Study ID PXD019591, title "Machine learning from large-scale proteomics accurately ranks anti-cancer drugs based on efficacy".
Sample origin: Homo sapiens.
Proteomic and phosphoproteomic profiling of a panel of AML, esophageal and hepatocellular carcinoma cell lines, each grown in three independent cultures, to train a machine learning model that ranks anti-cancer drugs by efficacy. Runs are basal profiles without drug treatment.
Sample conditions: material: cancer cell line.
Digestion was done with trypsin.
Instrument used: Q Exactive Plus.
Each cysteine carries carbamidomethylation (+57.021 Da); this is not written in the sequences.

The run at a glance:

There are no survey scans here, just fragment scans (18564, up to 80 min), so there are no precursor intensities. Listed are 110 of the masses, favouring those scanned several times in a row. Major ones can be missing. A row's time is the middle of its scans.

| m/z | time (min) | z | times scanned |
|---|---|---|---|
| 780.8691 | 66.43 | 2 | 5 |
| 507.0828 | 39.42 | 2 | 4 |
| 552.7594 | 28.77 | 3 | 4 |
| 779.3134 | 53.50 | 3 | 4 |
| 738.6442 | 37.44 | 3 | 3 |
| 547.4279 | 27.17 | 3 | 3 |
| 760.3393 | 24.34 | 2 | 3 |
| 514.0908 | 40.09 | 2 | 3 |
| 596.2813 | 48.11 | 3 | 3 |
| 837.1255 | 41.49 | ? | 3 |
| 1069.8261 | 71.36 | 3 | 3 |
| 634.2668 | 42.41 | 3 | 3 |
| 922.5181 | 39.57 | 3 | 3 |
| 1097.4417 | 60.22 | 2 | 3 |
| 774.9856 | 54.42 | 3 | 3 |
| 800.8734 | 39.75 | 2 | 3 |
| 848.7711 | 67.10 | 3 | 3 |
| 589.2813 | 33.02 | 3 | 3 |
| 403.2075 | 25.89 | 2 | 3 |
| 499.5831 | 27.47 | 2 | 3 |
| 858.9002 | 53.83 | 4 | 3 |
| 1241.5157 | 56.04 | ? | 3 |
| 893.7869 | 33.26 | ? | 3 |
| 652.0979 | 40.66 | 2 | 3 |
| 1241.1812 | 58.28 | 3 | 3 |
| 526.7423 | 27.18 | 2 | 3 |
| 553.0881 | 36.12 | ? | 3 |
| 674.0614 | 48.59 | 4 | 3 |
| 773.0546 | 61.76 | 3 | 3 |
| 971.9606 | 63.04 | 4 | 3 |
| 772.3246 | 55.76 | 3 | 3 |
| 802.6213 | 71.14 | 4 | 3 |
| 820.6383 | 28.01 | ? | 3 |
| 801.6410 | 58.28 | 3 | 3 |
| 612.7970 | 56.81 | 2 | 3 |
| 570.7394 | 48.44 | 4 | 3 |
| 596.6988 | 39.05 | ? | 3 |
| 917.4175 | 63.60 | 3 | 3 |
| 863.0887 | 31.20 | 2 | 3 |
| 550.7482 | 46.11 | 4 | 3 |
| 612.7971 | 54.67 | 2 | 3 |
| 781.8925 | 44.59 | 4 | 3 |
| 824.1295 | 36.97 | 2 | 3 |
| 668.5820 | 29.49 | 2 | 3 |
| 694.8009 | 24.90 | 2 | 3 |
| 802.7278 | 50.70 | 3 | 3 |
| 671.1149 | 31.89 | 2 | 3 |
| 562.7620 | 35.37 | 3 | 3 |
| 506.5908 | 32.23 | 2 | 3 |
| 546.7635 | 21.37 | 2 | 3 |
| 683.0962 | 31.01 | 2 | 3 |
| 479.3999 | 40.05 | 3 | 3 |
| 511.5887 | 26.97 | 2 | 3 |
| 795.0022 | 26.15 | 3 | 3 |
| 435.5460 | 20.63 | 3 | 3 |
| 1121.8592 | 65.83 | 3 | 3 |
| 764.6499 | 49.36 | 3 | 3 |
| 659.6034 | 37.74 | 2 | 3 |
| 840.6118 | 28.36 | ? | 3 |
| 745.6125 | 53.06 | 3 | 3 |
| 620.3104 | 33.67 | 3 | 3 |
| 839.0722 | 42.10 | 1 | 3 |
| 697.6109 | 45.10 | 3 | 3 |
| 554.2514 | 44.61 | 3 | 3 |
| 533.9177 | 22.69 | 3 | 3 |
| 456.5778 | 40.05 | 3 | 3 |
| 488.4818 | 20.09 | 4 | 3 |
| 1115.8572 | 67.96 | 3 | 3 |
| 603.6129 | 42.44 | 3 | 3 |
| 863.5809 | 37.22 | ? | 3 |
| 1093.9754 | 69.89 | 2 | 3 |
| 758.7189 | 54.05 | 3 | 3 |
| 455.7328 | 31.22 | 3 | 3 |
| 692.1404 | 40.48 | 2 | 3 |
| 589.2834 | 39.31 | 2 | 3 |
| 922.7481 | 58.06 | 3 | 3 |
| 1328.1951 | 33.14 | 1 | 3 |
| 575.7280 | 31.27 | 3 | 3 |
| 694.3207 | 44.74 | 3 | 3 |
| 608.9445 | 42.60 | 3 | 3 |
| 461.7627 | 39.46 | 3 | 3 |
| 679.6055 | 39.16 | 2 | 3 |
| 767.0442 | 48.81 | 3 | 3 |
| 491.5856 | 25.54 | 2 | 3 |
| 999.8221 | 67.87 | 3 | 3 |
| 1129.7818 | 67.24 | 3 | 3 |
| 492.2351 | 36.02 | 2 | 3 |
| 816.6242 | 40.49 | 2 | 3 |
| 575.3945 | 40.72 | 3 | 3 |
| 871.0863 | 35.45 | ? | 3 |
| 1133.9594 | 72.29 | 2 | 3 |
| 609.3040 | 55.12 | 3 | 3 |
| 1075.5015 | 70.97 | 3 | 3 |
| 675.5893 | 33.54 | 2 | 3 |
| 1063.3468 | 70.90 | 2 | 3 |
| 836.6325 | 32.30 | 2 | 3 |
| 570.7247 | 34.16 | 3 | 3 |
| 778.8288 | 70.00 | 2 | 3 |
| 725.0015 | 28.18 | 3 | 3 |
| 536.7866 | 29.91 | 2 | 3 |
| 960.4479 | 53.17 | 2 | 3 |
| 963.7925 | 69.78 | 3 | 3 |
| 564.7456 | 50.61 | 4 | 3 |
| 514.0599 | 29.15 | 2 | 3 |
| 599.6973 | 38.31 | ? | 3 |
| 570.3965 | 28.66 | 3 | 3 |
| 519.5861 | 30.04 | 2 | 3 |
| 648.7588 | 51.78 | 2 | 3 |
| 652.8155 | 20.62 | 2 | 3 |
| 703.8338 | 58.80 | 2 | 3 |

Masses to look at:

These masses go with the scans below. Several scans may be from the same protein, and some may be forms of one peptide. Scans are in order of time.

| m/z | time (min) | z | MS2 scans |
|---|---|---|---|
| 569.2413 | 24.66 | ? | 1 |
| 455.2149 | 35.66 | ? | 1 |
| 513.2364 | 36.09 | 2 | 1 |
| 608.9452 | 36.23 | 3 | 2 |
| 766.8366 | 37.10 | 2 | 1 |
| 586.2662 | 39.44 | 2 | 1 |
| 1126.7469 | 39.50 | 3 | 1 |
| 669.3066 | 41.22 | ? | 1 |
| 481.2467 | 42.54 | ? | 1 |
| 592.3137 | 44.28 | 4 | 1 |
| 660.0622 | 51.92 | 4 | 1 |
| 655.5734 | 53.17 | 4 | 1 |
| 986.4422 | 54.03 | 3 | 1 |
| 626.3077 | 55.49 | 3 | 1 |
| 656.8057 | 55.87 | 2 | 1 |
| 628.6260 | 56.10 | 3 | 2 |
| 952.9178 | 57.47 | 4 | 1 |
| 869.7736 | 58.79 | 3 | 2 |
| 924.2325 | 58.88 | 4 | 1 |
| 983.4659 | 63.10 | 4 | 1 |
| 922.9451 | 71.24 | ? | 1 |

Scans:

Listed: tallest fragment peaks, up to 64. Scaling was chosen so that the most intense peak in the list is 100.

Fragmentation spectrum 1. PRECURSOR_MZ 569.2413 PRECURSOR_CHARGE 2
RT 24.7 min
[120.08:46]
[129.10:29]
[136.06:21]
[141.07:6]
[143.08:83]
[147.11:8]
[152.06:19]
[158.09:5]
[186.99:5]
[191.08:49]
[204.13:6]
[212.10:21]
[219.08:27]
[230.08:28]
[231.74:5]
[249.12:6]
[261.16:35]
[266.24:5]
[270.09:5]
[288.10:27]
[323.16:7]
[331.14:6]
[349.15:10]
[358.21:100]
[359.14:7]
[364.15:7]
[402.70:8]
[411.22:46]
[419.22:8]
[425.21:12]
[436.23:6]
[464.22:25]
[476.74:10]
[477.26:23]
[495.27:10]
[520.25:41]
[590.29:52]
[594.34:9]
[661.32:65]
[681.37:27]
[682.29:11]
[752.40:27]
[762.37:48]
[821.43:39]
Peak annotations:
147.11	y1+ +K
261.16	y2+ +N
358.21	y3+ +P
495.27	y4+ +H
594.34	y5+ +V
681.37	y6+ +S
752.40	y7+ +A
219.08	b2+ +SM
129.10	y1-H2O+
477.26	y4-H2O+
821.43	y8-H3PO4+
411.22	y8-H3PO4++
476.74	y9-H3PO4++
288.10	b3-H3PO4+
359.14	b4-H3PO4+
682.29	b7-H3PO4+
191.08	a2+
520.25	parent-H3PO4++
212.10	internal-PN
Proposed peptides:
- SMS[+79.9663]ASVHPNK	secure, 99%
Protein: Serine/threonine-protein kinase MARK2 (MARK2, Q7KZI7)

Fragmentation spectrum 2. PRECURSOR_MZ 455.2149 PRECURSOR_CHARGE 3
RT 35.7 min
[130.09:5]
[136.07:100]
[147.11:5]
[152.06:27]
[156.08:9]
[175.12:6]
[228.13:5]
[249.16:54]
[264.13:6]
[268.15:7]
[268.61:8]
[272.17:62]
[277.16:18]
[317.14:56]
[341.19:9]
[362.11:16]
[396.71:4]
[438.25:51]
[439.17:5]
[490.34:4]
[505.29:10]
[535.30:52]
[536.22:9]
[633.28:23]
Peak annotations:
175.12	y1+ +R
272.17	y2+ +P
439.17	y3+ +S[+79.9663]
536.22	y4+ +P
268.61	y4++
633.28	y5+ +P
317.14	y5++
341.19	y3-H3PO4+
438.25	y4-H3PO4+
535.30	y5-H3PO4+
268.15	y5-H3PO4++
362.11	internal-PPS[+79.9663]
Proposed peptides:
- [+42.0106]-MRASRSPPS[+79.9663]PR	secure, 99%
Protein: Uncharacterized protein C16orf95 (C16orf95, Q9H693)

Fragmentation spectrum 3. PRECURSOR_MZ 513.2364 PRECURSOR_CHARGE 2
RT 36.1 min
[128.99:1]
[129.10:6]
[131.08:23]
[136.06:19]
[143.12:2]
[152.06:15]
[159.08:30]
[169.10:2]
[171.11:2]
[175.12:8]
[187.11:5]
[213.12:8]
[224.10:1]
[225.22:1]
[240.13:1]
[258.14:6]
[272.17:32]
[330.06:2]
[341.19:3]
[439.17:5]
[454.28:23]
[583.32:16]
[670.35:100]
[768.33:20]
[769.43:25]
Peak annotations:
175.12	y1+ +R
272.17	y2+ +P
439.17	y3+ +S[+79.9663]
768.33	y6+ +SEL
159.08	b2+ +SA
258.14	b3+ +V
341.19	y3-H3PO4+
454.28	y4-H3PO4+
583.32	y5-H3PO4+
670.35	y6-H3PO4+
769.43	y7-H3PO4+
240.13	b3-H2O+
131.08	a2+
143.12	internal-AV-CO
169.10	internal-VS-H2O
171.11	internal-AV
187.11	internal-VS
Proposed peptides:
- SAVSELS[+79.9663]PR	secure, 99%
Protein: Thyroid hormone receptor-associated protein 3 (THRAP3, Q9Y2W1)

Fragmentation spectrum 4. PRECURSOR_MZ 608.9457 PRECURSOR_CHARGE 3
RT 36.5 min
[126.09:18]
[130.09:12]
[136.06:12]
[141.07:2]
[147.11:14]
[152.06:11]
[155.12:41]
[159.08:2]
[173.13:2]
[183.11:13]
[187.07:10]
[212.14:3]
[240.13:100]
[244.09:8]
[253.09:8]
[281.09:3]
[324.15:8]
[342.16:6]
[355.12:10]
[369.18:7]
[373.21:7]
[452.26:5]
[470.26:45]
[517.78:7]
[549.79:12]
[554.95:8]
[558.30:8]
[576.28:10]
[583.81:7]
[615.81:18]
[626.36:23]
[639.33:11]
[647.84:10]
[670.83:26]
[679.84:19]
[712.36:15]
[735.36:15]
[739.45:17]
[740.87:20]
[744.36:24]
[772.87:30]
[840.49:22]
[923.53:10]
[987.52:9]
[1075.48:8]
Peak annotations:
147.11	y1+ +K
373.21	y3+ +PE
470.26	y4+ +P
626.36	y5+ +R
739.45	y6+ +L
840.49	y7+ +T
987.52	y8+ +M[+15.9949]
558.30	y9++ +Q
615.81	y10++ +D
679.84	y11++ +Q
744.36	y12++ +E
772.87	y13++ +G
281.09	b2+ +S[+79.9663]L
130.09	y1-NH3+
923.53	y8-CH4SO+
549.79	y9-NH3++
583.81	y10-CH4SO++
647.84	y11-CH4SO++
670.83	y11-H2O++
712.36	y12-CH4SO++
735.36	y12-H2O++
740.87	y13-CH4SO++
183.11	b2-H3PO4+
240.13	b3-H3PO4+
369.18	b4-H3PO4+
253.09	a2+
576.28	parent-H3PO4+++
159.08	internal-GE-CO
187.07	internal-GE
244.09	internal-QD
324.15	internal-PPE
Proposed peptides:
- S[+79.9663]LGEQDQM[+15.9949]TLRPPEK	secure, 99%
Protein: Nestin (NES, P48681)

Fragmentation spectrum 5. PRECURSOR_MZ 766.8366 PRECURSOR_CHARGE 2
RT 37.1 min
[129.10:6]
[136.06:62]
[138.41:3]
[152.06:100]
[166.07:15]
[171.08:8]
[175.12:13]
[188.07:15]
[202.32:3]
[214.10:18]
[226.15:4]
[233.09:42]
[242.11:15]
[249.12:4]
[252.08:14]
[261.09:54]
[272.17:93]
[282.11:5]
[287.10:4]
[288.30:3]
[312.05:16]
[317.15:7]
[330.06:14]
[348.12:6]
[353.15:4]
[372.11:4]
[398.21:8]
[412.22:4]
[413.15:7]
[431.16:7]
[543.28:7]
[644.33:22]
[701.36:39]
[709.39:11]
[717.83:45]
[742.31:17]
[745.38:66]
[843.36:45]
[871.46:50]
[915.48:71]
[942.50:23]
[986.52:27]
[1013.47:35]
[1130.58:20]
Peak annotations:
175.12	y1+ +R
272.17	y2+ +P
742.31	y6+
843.36	y7+ +T
1013.47	y9+ +GI
261.09	b2+ +ME
543.28	y5-H3PO4+
644.33	y6-H3PO4+
745.38	y7-H3PO4+
915.48	y9-H3PO4+
986.52	y10-H3PO4+
431.16	b4-H2O+
233.09	a2+
317.15	internal-STAG
Proposed peptides:
- MESTAGITTTTS[+79.9663]PR	probable, 85%
- MESTAGITTT[+79.9663]TSPR	outside chance, 5%
- MESTAGITTTT[+79.9663]SPR	outside chance, 5%
Protein: RB1-inducible coiled-coil protein 1 (RB1CC1, Q8TDY2)

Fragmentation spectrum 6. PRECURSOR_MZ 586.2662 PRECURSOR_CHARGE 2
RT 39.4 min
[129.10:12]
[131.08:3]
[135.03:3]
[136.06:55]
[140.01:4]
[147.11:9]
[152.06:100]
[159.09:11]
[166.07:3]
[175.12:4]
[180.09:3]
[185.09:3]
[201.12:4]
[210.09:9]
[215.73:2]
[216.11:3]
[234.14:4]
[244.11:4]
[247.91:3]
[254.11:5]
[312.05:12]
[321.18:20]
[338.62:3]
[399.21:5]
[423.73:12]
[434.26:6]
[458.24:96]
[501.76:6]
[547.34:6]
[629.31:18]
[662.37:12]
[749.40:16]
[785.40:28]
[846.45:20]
Peak annotations:
147.11	y1+ +K
234.14	y2+ +S
321.18	y3+ +S
434.26	y4+ +I
547.34	y5+ +I
662.37	y6+ +D
749.40	y7+ +S
846.45	y8+ +P
423.73	y8++
129.10	y1-H2O+
458.24	y9-H3PO4++
501.76	y10-H3PO4++
131.08	a2+
185.09	internal-PS
201.12	internal-IS
Proposed peptides:
- ASS[+79.9663]PSDIISSK	probable, 95%
Protein: Zinc finger protein 608 (ZNF608, Q9ULD9)

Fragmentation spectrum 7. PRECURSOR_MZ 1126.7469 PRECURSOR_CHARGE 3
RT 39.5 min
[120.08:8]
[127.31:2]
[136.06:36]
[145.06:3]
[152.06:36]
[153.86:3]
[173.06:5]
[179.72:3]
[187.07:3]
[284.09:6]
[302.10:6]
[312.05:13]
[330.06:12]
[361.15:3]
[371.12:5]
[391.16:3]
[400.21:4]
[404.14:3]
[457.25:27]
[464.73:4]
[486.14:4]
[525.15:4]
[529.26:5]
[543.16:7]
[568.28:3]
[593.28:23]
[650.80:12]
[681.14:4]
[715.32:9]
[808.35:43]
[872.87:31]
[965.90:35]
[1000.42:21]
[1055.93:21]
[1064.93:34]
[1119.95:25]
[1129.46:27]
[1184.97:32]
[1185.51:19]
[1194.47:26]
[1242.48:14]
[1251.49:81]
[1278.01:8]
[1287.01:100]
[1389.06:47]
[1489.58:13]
Peak annotations:
457.25	y5+
400.21	y8++ +GRE
464.73	y9++ +E
529.26	y10++ +E
593.28	y11++ +Q
650.80	y12++ +D
715.32	y13++ +E
808.35	y15++ +GE
872.87	y16++ +E
965.90	y18++ +GE
173.06	b2+ +DG
302.10	b3+ +E
568.28	y6-H2O+
1000.42	y19-H3PO4++
1064.93	y20-H3PO4++
1129.46	y21-H3PO4++
1251.49	y23-H3PO4++
1287.01	y24-H3PO4++
1389.06	y26-H3PO4++
284.09	b3-H2O+
371.12	b4-H2O+
486.14	b5-H2O+
543.16	b6-H2O+
145.06	a2+
187.07	internal-GE
391.16	internal-DGFA
120.08	imm F
Proposed peptides:
- DGESDGFADEEES[+79.9663]GEEGEEDQEEGREPGAGR	secure, 99%
Protein: Nestin (NES, P48681)

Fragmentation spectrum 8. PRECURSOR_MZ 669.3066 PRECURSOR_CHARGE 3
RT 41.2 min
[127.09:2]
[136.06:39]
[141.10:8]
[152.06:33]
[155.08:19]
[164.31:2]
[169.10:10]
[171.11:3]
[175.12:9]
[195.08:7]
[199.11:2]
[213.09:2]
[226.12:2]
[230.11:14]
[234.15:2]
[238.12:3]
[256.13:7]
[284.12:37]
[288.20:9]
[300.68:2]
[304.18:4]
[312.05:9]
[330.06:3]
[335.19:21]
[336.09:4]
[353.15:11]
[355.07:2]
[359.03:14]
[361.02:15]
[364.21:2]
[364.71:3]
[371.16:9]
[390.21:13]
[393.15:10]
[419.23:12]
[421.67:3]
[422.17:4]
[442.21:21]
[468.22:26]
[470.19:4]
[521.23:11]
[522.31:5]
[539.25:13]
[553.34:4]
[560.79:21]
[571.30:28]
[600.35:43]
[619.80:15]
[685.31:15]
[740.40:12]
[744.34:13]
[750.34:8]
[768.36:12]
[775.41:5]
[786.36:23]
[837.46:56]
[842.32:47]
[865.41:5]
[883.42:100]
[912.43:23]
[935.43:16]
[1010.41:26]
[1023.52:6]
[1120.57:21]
Peak annotations:
234.15	y2+ +SK
199.11	y3++ +Y
685.31	y6+ +SNS
786.36	y7+ +T
883.42	y8+ +P
442.21	y8++
304.18	b2+ +RF
393.15	b6++
842.32	b7+ +G
421.67	b7++
470.19	b8++ +P
1010.41	b9+ +A
865.41	y8-H2O+
744.34	b7-H3PO4+
912.43	b9-H3PO4+
226.12	internal-AGP
Proposed peptides:
- RFS[+79.9663]DQAGPAIPTSNSYSK	secure, 99%
Protein: a variant or close relative of Serine/threonine-protein kinase MARK2 (MARK2, Q7KZI7)

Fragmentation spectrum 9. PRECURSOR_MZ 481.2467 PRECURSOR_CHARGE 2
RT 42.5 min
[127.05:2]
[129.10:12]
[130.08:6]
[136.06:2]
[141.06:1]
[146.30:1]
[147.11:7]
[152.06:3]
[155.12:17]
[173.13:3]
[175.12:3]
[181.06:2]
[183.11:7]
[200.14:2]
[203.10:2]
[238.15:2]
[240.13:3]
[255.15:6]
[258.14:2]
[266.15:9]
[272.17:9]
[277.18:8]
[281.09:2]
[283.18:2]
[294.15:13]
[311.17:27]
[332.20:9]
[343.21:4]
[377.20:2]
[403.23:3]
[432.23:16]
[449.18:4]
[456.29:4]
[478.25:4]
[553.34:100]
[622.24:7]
Peak annotations:
175.12	y1+ +R
272.17	y2+ +P
343.21	y3+ +A
456.29	y4+ +L
553.34	y5+ +P
277.18	y5++
281.09	b2+ +S[+79.9663]L
255.15	y2-NH3+
183.11	b2-H3PO4+
311.17	b3-H3PO4+
Proposed peptides:
- S[+79.9663]LQPLAPR	secure, 99%
Protein: Major vault protein (MVP, Q14764)

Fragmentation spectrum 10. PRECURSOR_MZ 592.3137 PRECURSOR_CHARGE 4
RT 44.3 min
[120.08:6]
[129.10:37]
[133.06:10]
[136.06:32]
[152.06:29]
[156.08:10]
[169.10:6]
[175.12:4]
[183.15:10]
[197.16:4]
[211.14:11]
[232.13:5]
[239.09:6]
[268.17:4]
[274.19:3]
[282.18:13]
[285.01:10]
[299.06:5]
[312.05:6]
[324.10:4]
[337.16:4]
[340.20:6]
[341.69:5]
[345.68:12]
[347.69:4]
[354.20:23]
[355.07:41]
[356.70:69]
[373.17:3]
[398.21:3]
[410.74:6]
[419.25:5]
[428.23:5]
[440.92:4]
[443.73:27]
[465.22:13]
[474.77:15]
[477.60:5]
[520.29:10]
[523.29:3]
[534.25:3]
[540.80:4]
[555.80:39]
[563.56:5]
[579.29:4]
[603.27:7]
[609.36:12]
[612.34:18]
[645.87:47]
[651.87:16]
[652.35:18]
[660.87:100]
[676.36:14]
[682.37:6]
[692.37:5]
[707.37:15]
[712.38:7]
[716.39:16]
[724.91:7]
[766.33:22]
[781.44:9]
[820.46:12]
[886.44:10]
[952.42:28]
Peak annotations:
175.12	y1+ +R
354.20	b7++
820.46	b8+ +L
410.74	b8++
474.77	b9++ +Q
523.29	b10++ +P
324.10	y2-H2O+
428.23	y4-H3PO4+
712.38	y6-H3PO4+
356.70	y6-H3PO4++
520.29	y9-H3PO4++
555.80	y10-H3PO4++
612.34	y11-H3PO4++
660.87	y12-H3PO4++
724.91	y13-H3PO4++
781.44	y14-H3PO4++
886.44	y15-NH3++
345.68	b7-NH3++
183.15	internal-PL-CO
211.14	internal-PL
282.18	internal-PLA
337.16	internal-AAGH
609.36	internal-PLAIVD
Proposed peptides:
- KLAAGHELQPLAIVDQRPSS[+79.9663]R	uncertain, 55%
- KLAAGHELQPLAIVDQRPS[+79.9663]SR	outside chance, 35%
Protein: Gap junction alpha-1 protein (GJA1, P17302)

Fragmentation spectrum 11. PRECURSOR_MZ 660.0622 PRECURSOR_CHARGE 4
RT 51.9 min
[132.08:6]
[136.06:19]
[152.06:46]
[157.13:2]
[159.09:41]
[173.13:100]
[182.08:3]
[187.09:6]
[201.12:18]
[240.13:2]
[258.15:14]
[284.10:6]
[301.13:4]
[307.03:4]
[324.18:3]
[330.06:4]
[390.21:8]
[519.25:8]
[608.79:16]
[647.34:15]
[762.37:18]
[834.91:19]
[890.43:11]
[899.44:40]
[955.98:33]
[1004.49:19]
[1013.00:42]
Peak annotations:
390.21	y3+ +SQR
519.25	y4+ +E
647.34	y5+ +K
324.18	y5++
762.37	y6+ +D
608.79	y10++
201.12	b2+ +SL
258.15	b3+ +G
834.91	y14-H3PO4++
899.44	y15-H3PO4++
955.98	y16-H3PO4++
1013.00	y17-H3PO4++
240.13	b3-H2O+
173.13	a2+
301.13	internal-WN
159.09	imm W
Proposed peptides:
- SLGAWNLENLRS[+79.9663]PEEVDKESQR	secure, 99%
Protein: Nestin (NES, P48681)

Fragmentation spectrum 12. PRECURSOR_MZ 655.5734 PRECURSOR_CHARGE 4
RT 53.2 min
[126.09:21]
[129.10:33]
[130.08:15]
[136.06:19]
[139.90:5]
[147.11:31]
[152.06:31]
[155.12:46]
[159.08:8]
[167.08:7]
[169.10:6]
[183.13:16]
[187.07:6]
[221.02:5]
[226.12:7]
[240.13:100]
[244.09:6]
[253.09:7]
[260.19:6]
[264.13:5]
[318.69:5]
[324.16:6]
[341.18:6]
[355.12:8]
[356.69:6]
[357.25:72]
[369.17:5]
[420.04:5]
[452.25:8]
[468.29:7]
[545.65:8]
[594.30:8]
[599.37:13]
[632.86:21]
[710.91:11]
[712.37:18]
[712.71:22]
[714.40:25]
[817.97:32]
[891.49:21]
Peak annotations:
147.11	y1+ +K
260.19	y2+ +L
357.25	y3+ +P
599.37	y5+ +LE
714.40	y6+ +D
632.86	y11++
710.91	y12++ +R
817.97	y14++ +TL
545.65	y14+++
891.49	y15++ +M[+15.9949]
129.10	y1-H2O+
130.08	y1-NH3+
240.13	b3-H3PO4+
369.17	b4-H3PO4+
253.09	a2+
159.08	internal-GE-CO
187.07	internal-GE
244.09	internal-QD
324.16	internal-PPE
452.25	internal-PPEK
468.29	internal-TLRP
Proposed peptides:
- S[+79.9663]LGEQDQM[+15.9949]TLRPPEKVDLEPLK	secure, 99%
Protein: Nestin (NES, P48681)

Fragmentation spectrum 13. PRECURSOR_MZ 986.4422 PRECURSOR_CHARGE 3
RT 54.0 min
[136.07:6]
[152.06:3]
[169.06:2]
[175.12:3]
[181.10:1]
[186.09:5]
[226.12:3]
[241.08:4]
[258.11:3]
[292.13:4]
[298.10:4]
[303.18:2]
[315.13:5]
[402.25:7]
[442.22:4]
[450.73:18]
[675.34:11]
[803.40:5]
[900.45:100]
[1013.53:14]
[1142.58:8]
Peak annotations:
175.12	y1+ +R
303.18	y2+ +Q
402.25	y3+ +V
675.34	y6+ +SAD
803.40	y7+ +Q
900.45	y8+ +P
450.73	y8++
1013.53	y9+ +L
1142.58	y10+ +E
442.22	y8-NH3++
169.06	b2-H2O+
186.09	internal-GQ
226.12	internal-PQ
258.11	internal-QE
292.13	internal-YQ
315.13	internal-EGQ
136.07	imm Y
Proposed peptides:
- GEYQESLRS[+79.9663]LEEEGQELPQSADVQR	uncertain, 40%
- GEYQES[+79.9663]LRSLEEEGQELPQSADVQR	uncertain, 40%
- GEY[+79.9663]QESLRSLEEEGQELPQSADVQR	outside chance, 10%
Protein: Nestin (NES, P48681)

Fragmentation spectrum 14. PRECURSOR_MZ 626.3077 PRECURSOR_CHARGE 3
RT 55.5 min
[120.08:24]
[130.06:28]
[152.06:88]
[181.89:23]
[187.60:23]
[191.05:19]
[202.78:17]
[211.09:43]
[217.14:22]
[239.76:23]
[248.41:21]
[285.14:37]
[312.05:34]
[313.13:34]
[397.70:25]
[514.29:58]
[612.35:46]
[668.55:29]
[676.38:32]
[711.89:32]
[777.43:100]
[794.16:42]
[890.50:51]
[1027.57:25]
Peak annotations:
777.43	y7+
890.50	y8+ +L
1027.57	y9+ +H
514.29	y9++
612.35	y11++ +PV
676.38	y13++ +GA
711.89	y14++ +A
120.08	imm F
Proposed peptides:
- TS[+79.9663]WAGAPVHLGQGQFLK	uncertain, 45%
- T[+79.9663]SWAGAPVHLGQGQFLK	uncertain, 45%
Protein: Nestin (NES, P48681)

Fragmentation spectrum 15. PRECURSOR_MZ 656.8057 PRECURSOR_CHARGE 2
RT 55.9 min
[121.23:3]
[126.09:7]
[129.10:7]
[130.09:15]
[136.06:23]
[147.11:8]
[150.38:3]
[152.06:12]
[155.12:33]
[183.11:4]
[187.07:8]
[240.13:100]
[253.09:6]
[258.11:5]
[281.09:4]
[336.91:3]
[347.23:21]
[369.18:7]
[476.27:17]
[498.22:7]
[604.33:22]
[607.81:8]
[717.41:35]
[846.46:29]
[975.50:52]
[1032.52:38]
Peak annotations:
147.11	y1+ +K
347.23	y3+ +SL
476.27	y4+ +E
604.33	y5+ +Q
717.41	y6+ +I
846.46	y7+ +E
975.50	y8+ +E
1032.52	y9+ +G
281.09	b2+ +S[+79.9663]L
129.10	y1-H2O+
130.09	y1-NH3+
183.11	b2-H3PO4+
240.13	b3-H3PO4+
369.18	b4-H3PO4+
498.22	b5-H3PO4+
253.09	a2+
607.81	parent-H3PO4++
187.07	internal-GE
258.11	internal-QE
Proposed peptides:
- S[+79.9663]LGEEIQESLK	secure, 99%
Protein: Nestin (NES, P48681)

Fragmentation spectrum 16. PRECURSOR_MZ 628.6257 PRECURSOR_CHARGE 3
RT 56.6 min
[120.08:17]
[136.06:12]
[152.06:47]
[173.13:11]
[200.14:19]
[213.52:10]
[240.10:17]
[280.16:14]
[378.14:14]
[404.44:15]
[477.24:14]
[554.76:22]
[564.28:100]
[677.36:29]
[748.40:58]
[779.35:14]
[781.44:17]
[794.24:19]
Peak annotations:
477.24	y4+
564.28	y5+ +S
677.36	y6+ +L
748.40	y7+ +A
Proposed peptides:
- WGPGSS[+79.9663]VGSLQALSSSQR	outside chance, 25%
- WGPGSSVGS[+79.9663]LQALSSSQR	outside chance, 20%
- WGPGS[+79.9663]SVGSLQALSSSQR	outside chance, 15%
Protein: Nestin (NES, P48681), if the peptide is right

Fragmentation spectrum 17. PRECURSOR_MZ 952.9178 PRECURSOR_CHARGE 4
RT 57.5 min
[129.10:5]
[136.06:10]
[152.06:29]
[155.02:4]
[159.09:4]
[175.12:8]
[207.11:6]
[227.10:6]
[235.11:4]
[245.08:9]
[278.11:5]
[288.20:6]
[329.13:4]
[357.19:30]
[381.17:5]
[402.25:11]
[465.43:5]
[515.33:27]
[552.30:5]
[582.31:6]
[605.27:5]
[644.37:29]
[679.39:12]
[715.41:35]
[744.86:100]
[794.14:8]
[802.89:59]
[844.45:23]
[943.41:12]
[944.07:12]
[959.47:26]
Peak annotations:
175.12	y1+ +R
288.20	y2+ +L
402.25	y3+ +N
515.33	y4+ +L
644.37	y5+ +E
715.41	y6+ +A
844.45	y7+ +E
959.47	y8+ +D
159.09	imm W
Proposed peptides:
- WEDTVEKDQELAQES[+79.9663]PPGMAGVENEDEAELNLR	favoured, 80%
- WEDT[+79.9663]VEKDQELAQESPPGMAGVENEDEAELNLR	outside chance, 10%
Protein: Nestin (NES, P48681)

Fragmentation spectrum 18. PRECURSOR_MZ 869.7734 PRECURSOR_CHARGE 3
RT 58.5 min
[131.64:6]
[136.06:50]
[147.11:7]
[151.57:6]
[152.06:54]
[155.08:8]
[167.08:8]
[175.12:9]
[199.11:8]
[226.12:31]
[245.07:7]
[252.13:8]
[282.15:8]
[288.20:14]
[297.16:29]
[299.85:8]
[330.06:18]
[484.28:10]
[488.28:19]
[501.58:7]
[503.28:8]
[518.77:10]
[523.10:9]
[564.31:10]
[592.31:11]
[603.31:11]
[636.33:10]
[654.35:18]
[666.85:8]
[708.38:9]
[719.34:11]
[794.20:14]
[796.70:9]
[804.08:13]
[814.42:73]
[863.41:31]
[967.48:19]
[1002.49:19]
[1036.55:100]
Peak annotations:
175.12	y1+ +R
288.20	y2+ +I
488.28	y4+ +AE
603.31	y5+ +D
863.41	y16++
199.11	b2+ +TP
484.28	b5+ +TLA
1036.55	y10-H3PO4+
518.77	y10-H3PO4++
666.85	y13-H3PO4++
814.42	y16-H3PO4++
282.15	b3-H2O+
654.35	b7-H2O+
226.12	internal-PQ
297.16	internal-PQA
592.31	internal-PPTPQA
Proposed peptides:
- TPTLASTPIPPTPQAPS[+79.9663]PAVDAEIR	probable, 90%
Protein: Nestin (NES, P48681)

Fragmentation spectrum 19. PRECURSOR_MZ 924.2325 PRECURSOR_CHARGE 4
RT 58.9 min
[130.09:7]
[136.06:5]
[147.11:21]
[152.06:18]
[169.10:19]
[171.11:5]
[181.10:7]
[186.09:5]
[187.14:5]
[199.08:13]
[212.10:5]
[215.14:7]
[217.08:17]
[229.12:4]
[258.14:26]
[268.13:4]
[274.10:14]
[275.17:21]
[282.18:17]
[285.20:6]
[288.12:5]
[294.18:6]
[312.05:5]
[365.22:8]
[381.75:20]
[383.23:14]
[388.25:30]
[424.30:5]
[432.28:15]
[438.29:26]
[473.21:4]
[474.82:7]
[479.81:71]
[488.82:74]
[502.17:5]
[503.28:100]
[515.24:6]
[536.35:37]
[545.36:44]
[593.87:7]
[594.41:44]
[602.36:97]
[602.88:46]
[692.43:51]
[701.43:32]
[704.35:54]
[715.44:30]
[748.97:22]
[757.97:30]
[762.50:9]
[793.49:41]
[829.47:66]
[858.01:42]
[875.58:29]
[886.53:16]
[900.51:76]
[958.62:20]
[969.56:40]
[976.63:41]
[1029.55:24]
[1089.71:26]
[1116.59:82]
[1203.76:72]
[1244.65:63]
Peak annotations:
147.11	y1+ +K
275.17	y2+ +Q
388.25	y3+ +L
503.28	y4+ +D
715.44	y6+ +LV
829.47	y7+ +N
900.51	y8+ +A
1029.55	y9+ +E
1116.59	y10+ +S
1244.65	y12+ +GA
285.20	b2+ +RK
594.41	b5+ +PVL
762.50	b7+ +PA
381.75	b7++
875.58	b8+ +L
438.29	b8++
976.63	b9+ +T
488.82	b9++
1089.71	b10+ +I
545.36	b10++
1203.76	b11+ +N
701.43	b13++ +PT
757.97	b14++ +I
793.49	b15++ +A
858.01	b16++ +E
886.53	b17++ +G
130.09	y1-NH3+
258.14	y2-NH3+
958.62	b9-H2O+
479.81	b9-H2O++
536.35	b10-H2O++
593.87	b11-NH3++
692.43	b13-H2O++
748.97	b14-H2O++
969.56	b19-H3PO4++
169.10	internal-PA
186.09	internal-AN
187.14	internal-LT-CO
212.10	internal-NP
215.14	internal-LT
217.08	internal-SE
274.10	internal-SEG
282.18	internal-LPA
288.12	internal-ASE
383.23	internal-PALT
Proposed peptides:
- RKPVLPALTINPTIAEGPS[+79.9663]PTSEGASEANLVDLQK	probable, 95%
Protein: Dual specificity mitogen-activated protein kinase kinase 2 (MAP2K2, P36507)

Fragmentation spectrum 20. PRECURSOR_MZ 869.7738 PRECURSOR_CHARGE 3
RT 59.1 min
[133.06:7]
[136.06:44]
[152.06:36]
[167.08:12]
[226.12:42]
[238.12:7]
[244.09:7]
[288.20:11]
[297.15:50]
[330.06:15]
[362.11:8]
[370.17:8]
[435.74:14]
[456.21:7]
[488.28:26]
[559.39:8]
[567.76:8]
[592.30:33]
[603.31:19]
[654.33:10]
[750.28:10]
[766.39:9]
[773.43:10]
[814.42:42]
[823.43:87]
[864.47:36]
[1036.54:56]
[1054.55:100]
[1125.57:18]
Same precursor as scan 18. A modification may sit on another residue here, which would move the fragments between the two sites. Recurring here: that scan's y2+, y4+ and y5+.
Peak annotations:
288.20	y2+ +IR
488.28	y4+ +AE
603.31	y5+ +D
435.74	y8++ +PAV
1054.55	y10+ +PS
823.43	y16++
1036.54	y10-H2O+
766.39	y15-NH3++
814.42	y16-H2O++
362.11	b3-H2O+
864.47	b9-H3PO4+
226.12	internal-PQ
297.15	internal-PQA
592.30	internal-PPTPQA
Proposed peptides:
- T[+79.9663]PTLASTPIPPTPQAPSPAVDAEIR	favoured, 70%
- TPTLAST[+79.9663]PIPPTPQAPSPAVDAEIR	outside chance, 5%
- TPT[+79.9663]LASTPIPPTPQAPSPAVDAEIR	outside chance, 5%
- TPTLAS[+79.9663]TPIPPTPQAPSPAVDAEIR	outside chance, 5%
Protein: Nestin (NES, P48681)

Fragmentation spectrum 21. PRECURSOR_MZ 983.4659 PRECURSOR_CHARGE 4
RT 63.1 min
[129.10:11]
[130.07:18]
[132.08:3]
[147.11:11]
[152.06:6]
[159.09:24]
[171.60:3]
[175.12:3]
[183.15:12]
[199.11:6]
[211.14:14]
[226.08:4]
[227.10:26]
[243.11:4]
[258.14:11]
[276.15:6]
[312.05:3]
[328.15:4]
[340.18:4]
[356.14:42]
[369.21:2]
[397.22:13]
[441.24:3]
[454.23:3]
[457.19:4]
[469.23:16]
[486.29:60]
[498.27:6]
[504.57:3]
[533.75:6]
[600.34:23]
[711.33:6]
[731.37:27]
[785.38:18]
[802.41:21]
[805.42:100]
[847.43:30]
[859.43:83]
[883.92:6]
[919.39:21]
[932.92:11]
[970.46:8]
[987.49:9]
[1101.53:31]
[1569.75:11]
Peak annotations:
147.11	y1+ +K
276.15	y2+ +E
486.29	y4+ +PL
600.34	y5+ +N
731.37	y6+ +M
802.41	y7+ +A
859.43	y8+ +G
987.49	y9+ +Q
1101.53	y10+ +N
1569.75	y14+
785.38	y14++
932.92	b17++
129.10	y1-H2O+
258.14	y2-H2O+
130.07	y2-NH3++
970.46	y9-NH3+
883.92	b17-H3PO4++
183.15	internal-PL-CO
199.11	internal-TP
211.14	internal-PL
227.10	internal-PE
243.11	internal-NQ
328.15	internal-PET
340.18	internal-PLE
356.14	internal-PEE
397.22	internal-PLW
454.23	internal-NPLE
457.19	internal-TPEE
469.23	internal-PEEI
498.27	internal-PLWT
711.33	internal-PEEINQ
159.09	imm W
Proposed peptides:
- SAGQENLETLKS[+79.9663]PETQAPLWTPEEINQGAMNPLEK	favoured, 65%
- SAGQENLETLKSPET[+79.9663]QAPLWTPEEINQGAMNPLEK	outside chance, 10%
- SAGQENLET[+79.9663]LKSPETQAPLWTPEEINQGAMNPLEK	outside chance, 10%
- S[+79.9663]AGQENLETLKSPETQAPLWTPEEINQGAMNPLEK	outside chance, 5%
Protein: Nestin (NES, P48681)

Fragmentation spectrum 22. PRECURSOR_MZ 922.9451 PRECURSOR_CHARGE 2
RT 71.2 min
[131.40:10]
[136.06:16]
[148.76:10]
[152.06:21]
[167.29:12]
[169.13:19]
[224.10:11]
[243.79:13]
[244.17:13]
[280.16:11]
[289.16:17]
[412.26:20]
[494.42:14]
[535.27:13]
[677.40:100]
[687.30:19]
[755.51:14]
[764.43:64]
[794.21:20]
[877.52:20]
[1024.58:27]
Peak annotations:
244.17	y2+ +PK
412.26	y4+ +PA
677.40	y7+ +PPA
764.43	y8+ +S
877.52	y9+ +L
1024.58	y10+ +F
Proposed peptides:
- [-17.0265]-QSST[+79.9663]PGSLFLSPPAPAPK	uncertain, 55%
- [-17.0265]-QSSTPGS[+79.9663]LFLSPPAPAPK	outside chance, 20%
- [-17.0265]-QSS[+79.9663]TPGSLFLSPPAPAPK	outside chance, 10%
Protein: Serine/threonine-protein kinase WNK1 (WNK1, Q9H4A3)

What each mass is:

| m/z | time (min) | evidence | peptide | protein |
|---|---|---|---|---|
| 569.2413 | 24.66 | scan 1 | SMS[+79.9663]ASVHPNK | MARK2 |
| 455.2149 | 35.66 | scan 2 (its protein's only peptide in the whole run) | [+42.0106]-MRASRSPPS[+79.9663]PR | C16orf95 (rests on one peptide) |
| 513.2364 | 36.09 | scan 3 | SAVSELS[+79.9663]PR | THRAP3 |
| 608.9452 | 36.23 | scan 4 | S[+79.9663]LGEQDQM[+15.9949]TLRPPEK | NES |
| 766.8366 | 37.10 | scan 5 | MESTAGITTTTS[+79.9663]PR (site uncertain) | RB1CC1 |
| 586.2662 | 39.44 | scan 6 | ASS[+79.9663]PSDIISSK | ZNF608 |
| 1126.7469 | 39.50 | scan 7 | DGESDGFADEEES[+79.9663]GEEGEEDQEEGREPGAGR | NES |
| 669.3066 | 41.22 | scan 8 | RFS[+79.9663]DQAGPAIPTSNSYSK | a variant or close relative of MARK2 |
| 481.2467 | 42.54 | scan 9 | S[+79.9663]LQPLAPR | MVP |
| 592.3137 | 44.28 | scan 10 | KLAAGHELQPLAIVDQRPSS[+79.9663]R (site uncertain) | GJA1 |
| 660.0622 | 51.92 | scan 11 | SLGAWNLENLRS[+79.9663]PEEVDKESQR | NES |
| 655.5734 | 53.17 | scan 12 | S[+79.9663]LGEQDQM[+15.9949]TLRPPEKVDLEPLK | NES |
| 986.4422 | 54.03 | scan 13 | GEYQESLRS[+79.9663]LEEEGQELPQSADVQR (site uncertain) | NES |
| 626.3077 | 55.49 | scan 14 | TS[+79.9663]WAGAPVHLGQGQFLK (site uncertain) | NES |
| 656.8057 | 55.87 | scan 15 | S[+79.9663]LGEEIQESLK | NES |
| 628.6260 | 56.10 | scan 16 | WGPGSS[+79.9663]VGSLQALSSSQR (only a guess) | NES, if the peptide is right |
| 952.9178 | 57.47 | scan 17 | WEDTVEKDQELAQES[+79.9663]PPGMAGVENEDEAELNLR (site uncertain) | NES |
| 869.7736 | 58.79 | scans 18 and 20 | TPTLASTPIPPTPQAPS[+79.9663]PAVDAEIR | NES |
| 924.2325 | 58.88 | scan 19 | RKPVLPALTINPTIAEGPS[+79.9663]PTSEGASEANLVDLQK | MAP2K2 |
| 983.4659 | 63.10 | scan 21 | SAGQENLETLKS[+79.9663]PETQAPLWTPEEINQGAMNPLEK (site uncertain) | NES |
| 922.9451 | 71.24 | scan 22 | [-17.0265]-QSST[+79.9663]PGSLFLSPPAPAPK (site uncertain) | WNK1 |

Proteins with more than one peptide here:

- Scans 1 and 8: 2 peptides of Serine/threonine-protein kinase MARK2 (MARK2, Q7KZI7) or of its close relatives.
- Scans 4, 7, 11, 12, 13, 14, 15, 17, 18, 20 and 21: 10 peptides of Nestin (NES, P48681). These scans cover residues 382-406, 548-558, 768-789, 831-865, 894-915, 926-983, 1406-1436 and 1589-1605 of its 1621 residues. Scan 16 may belong here too.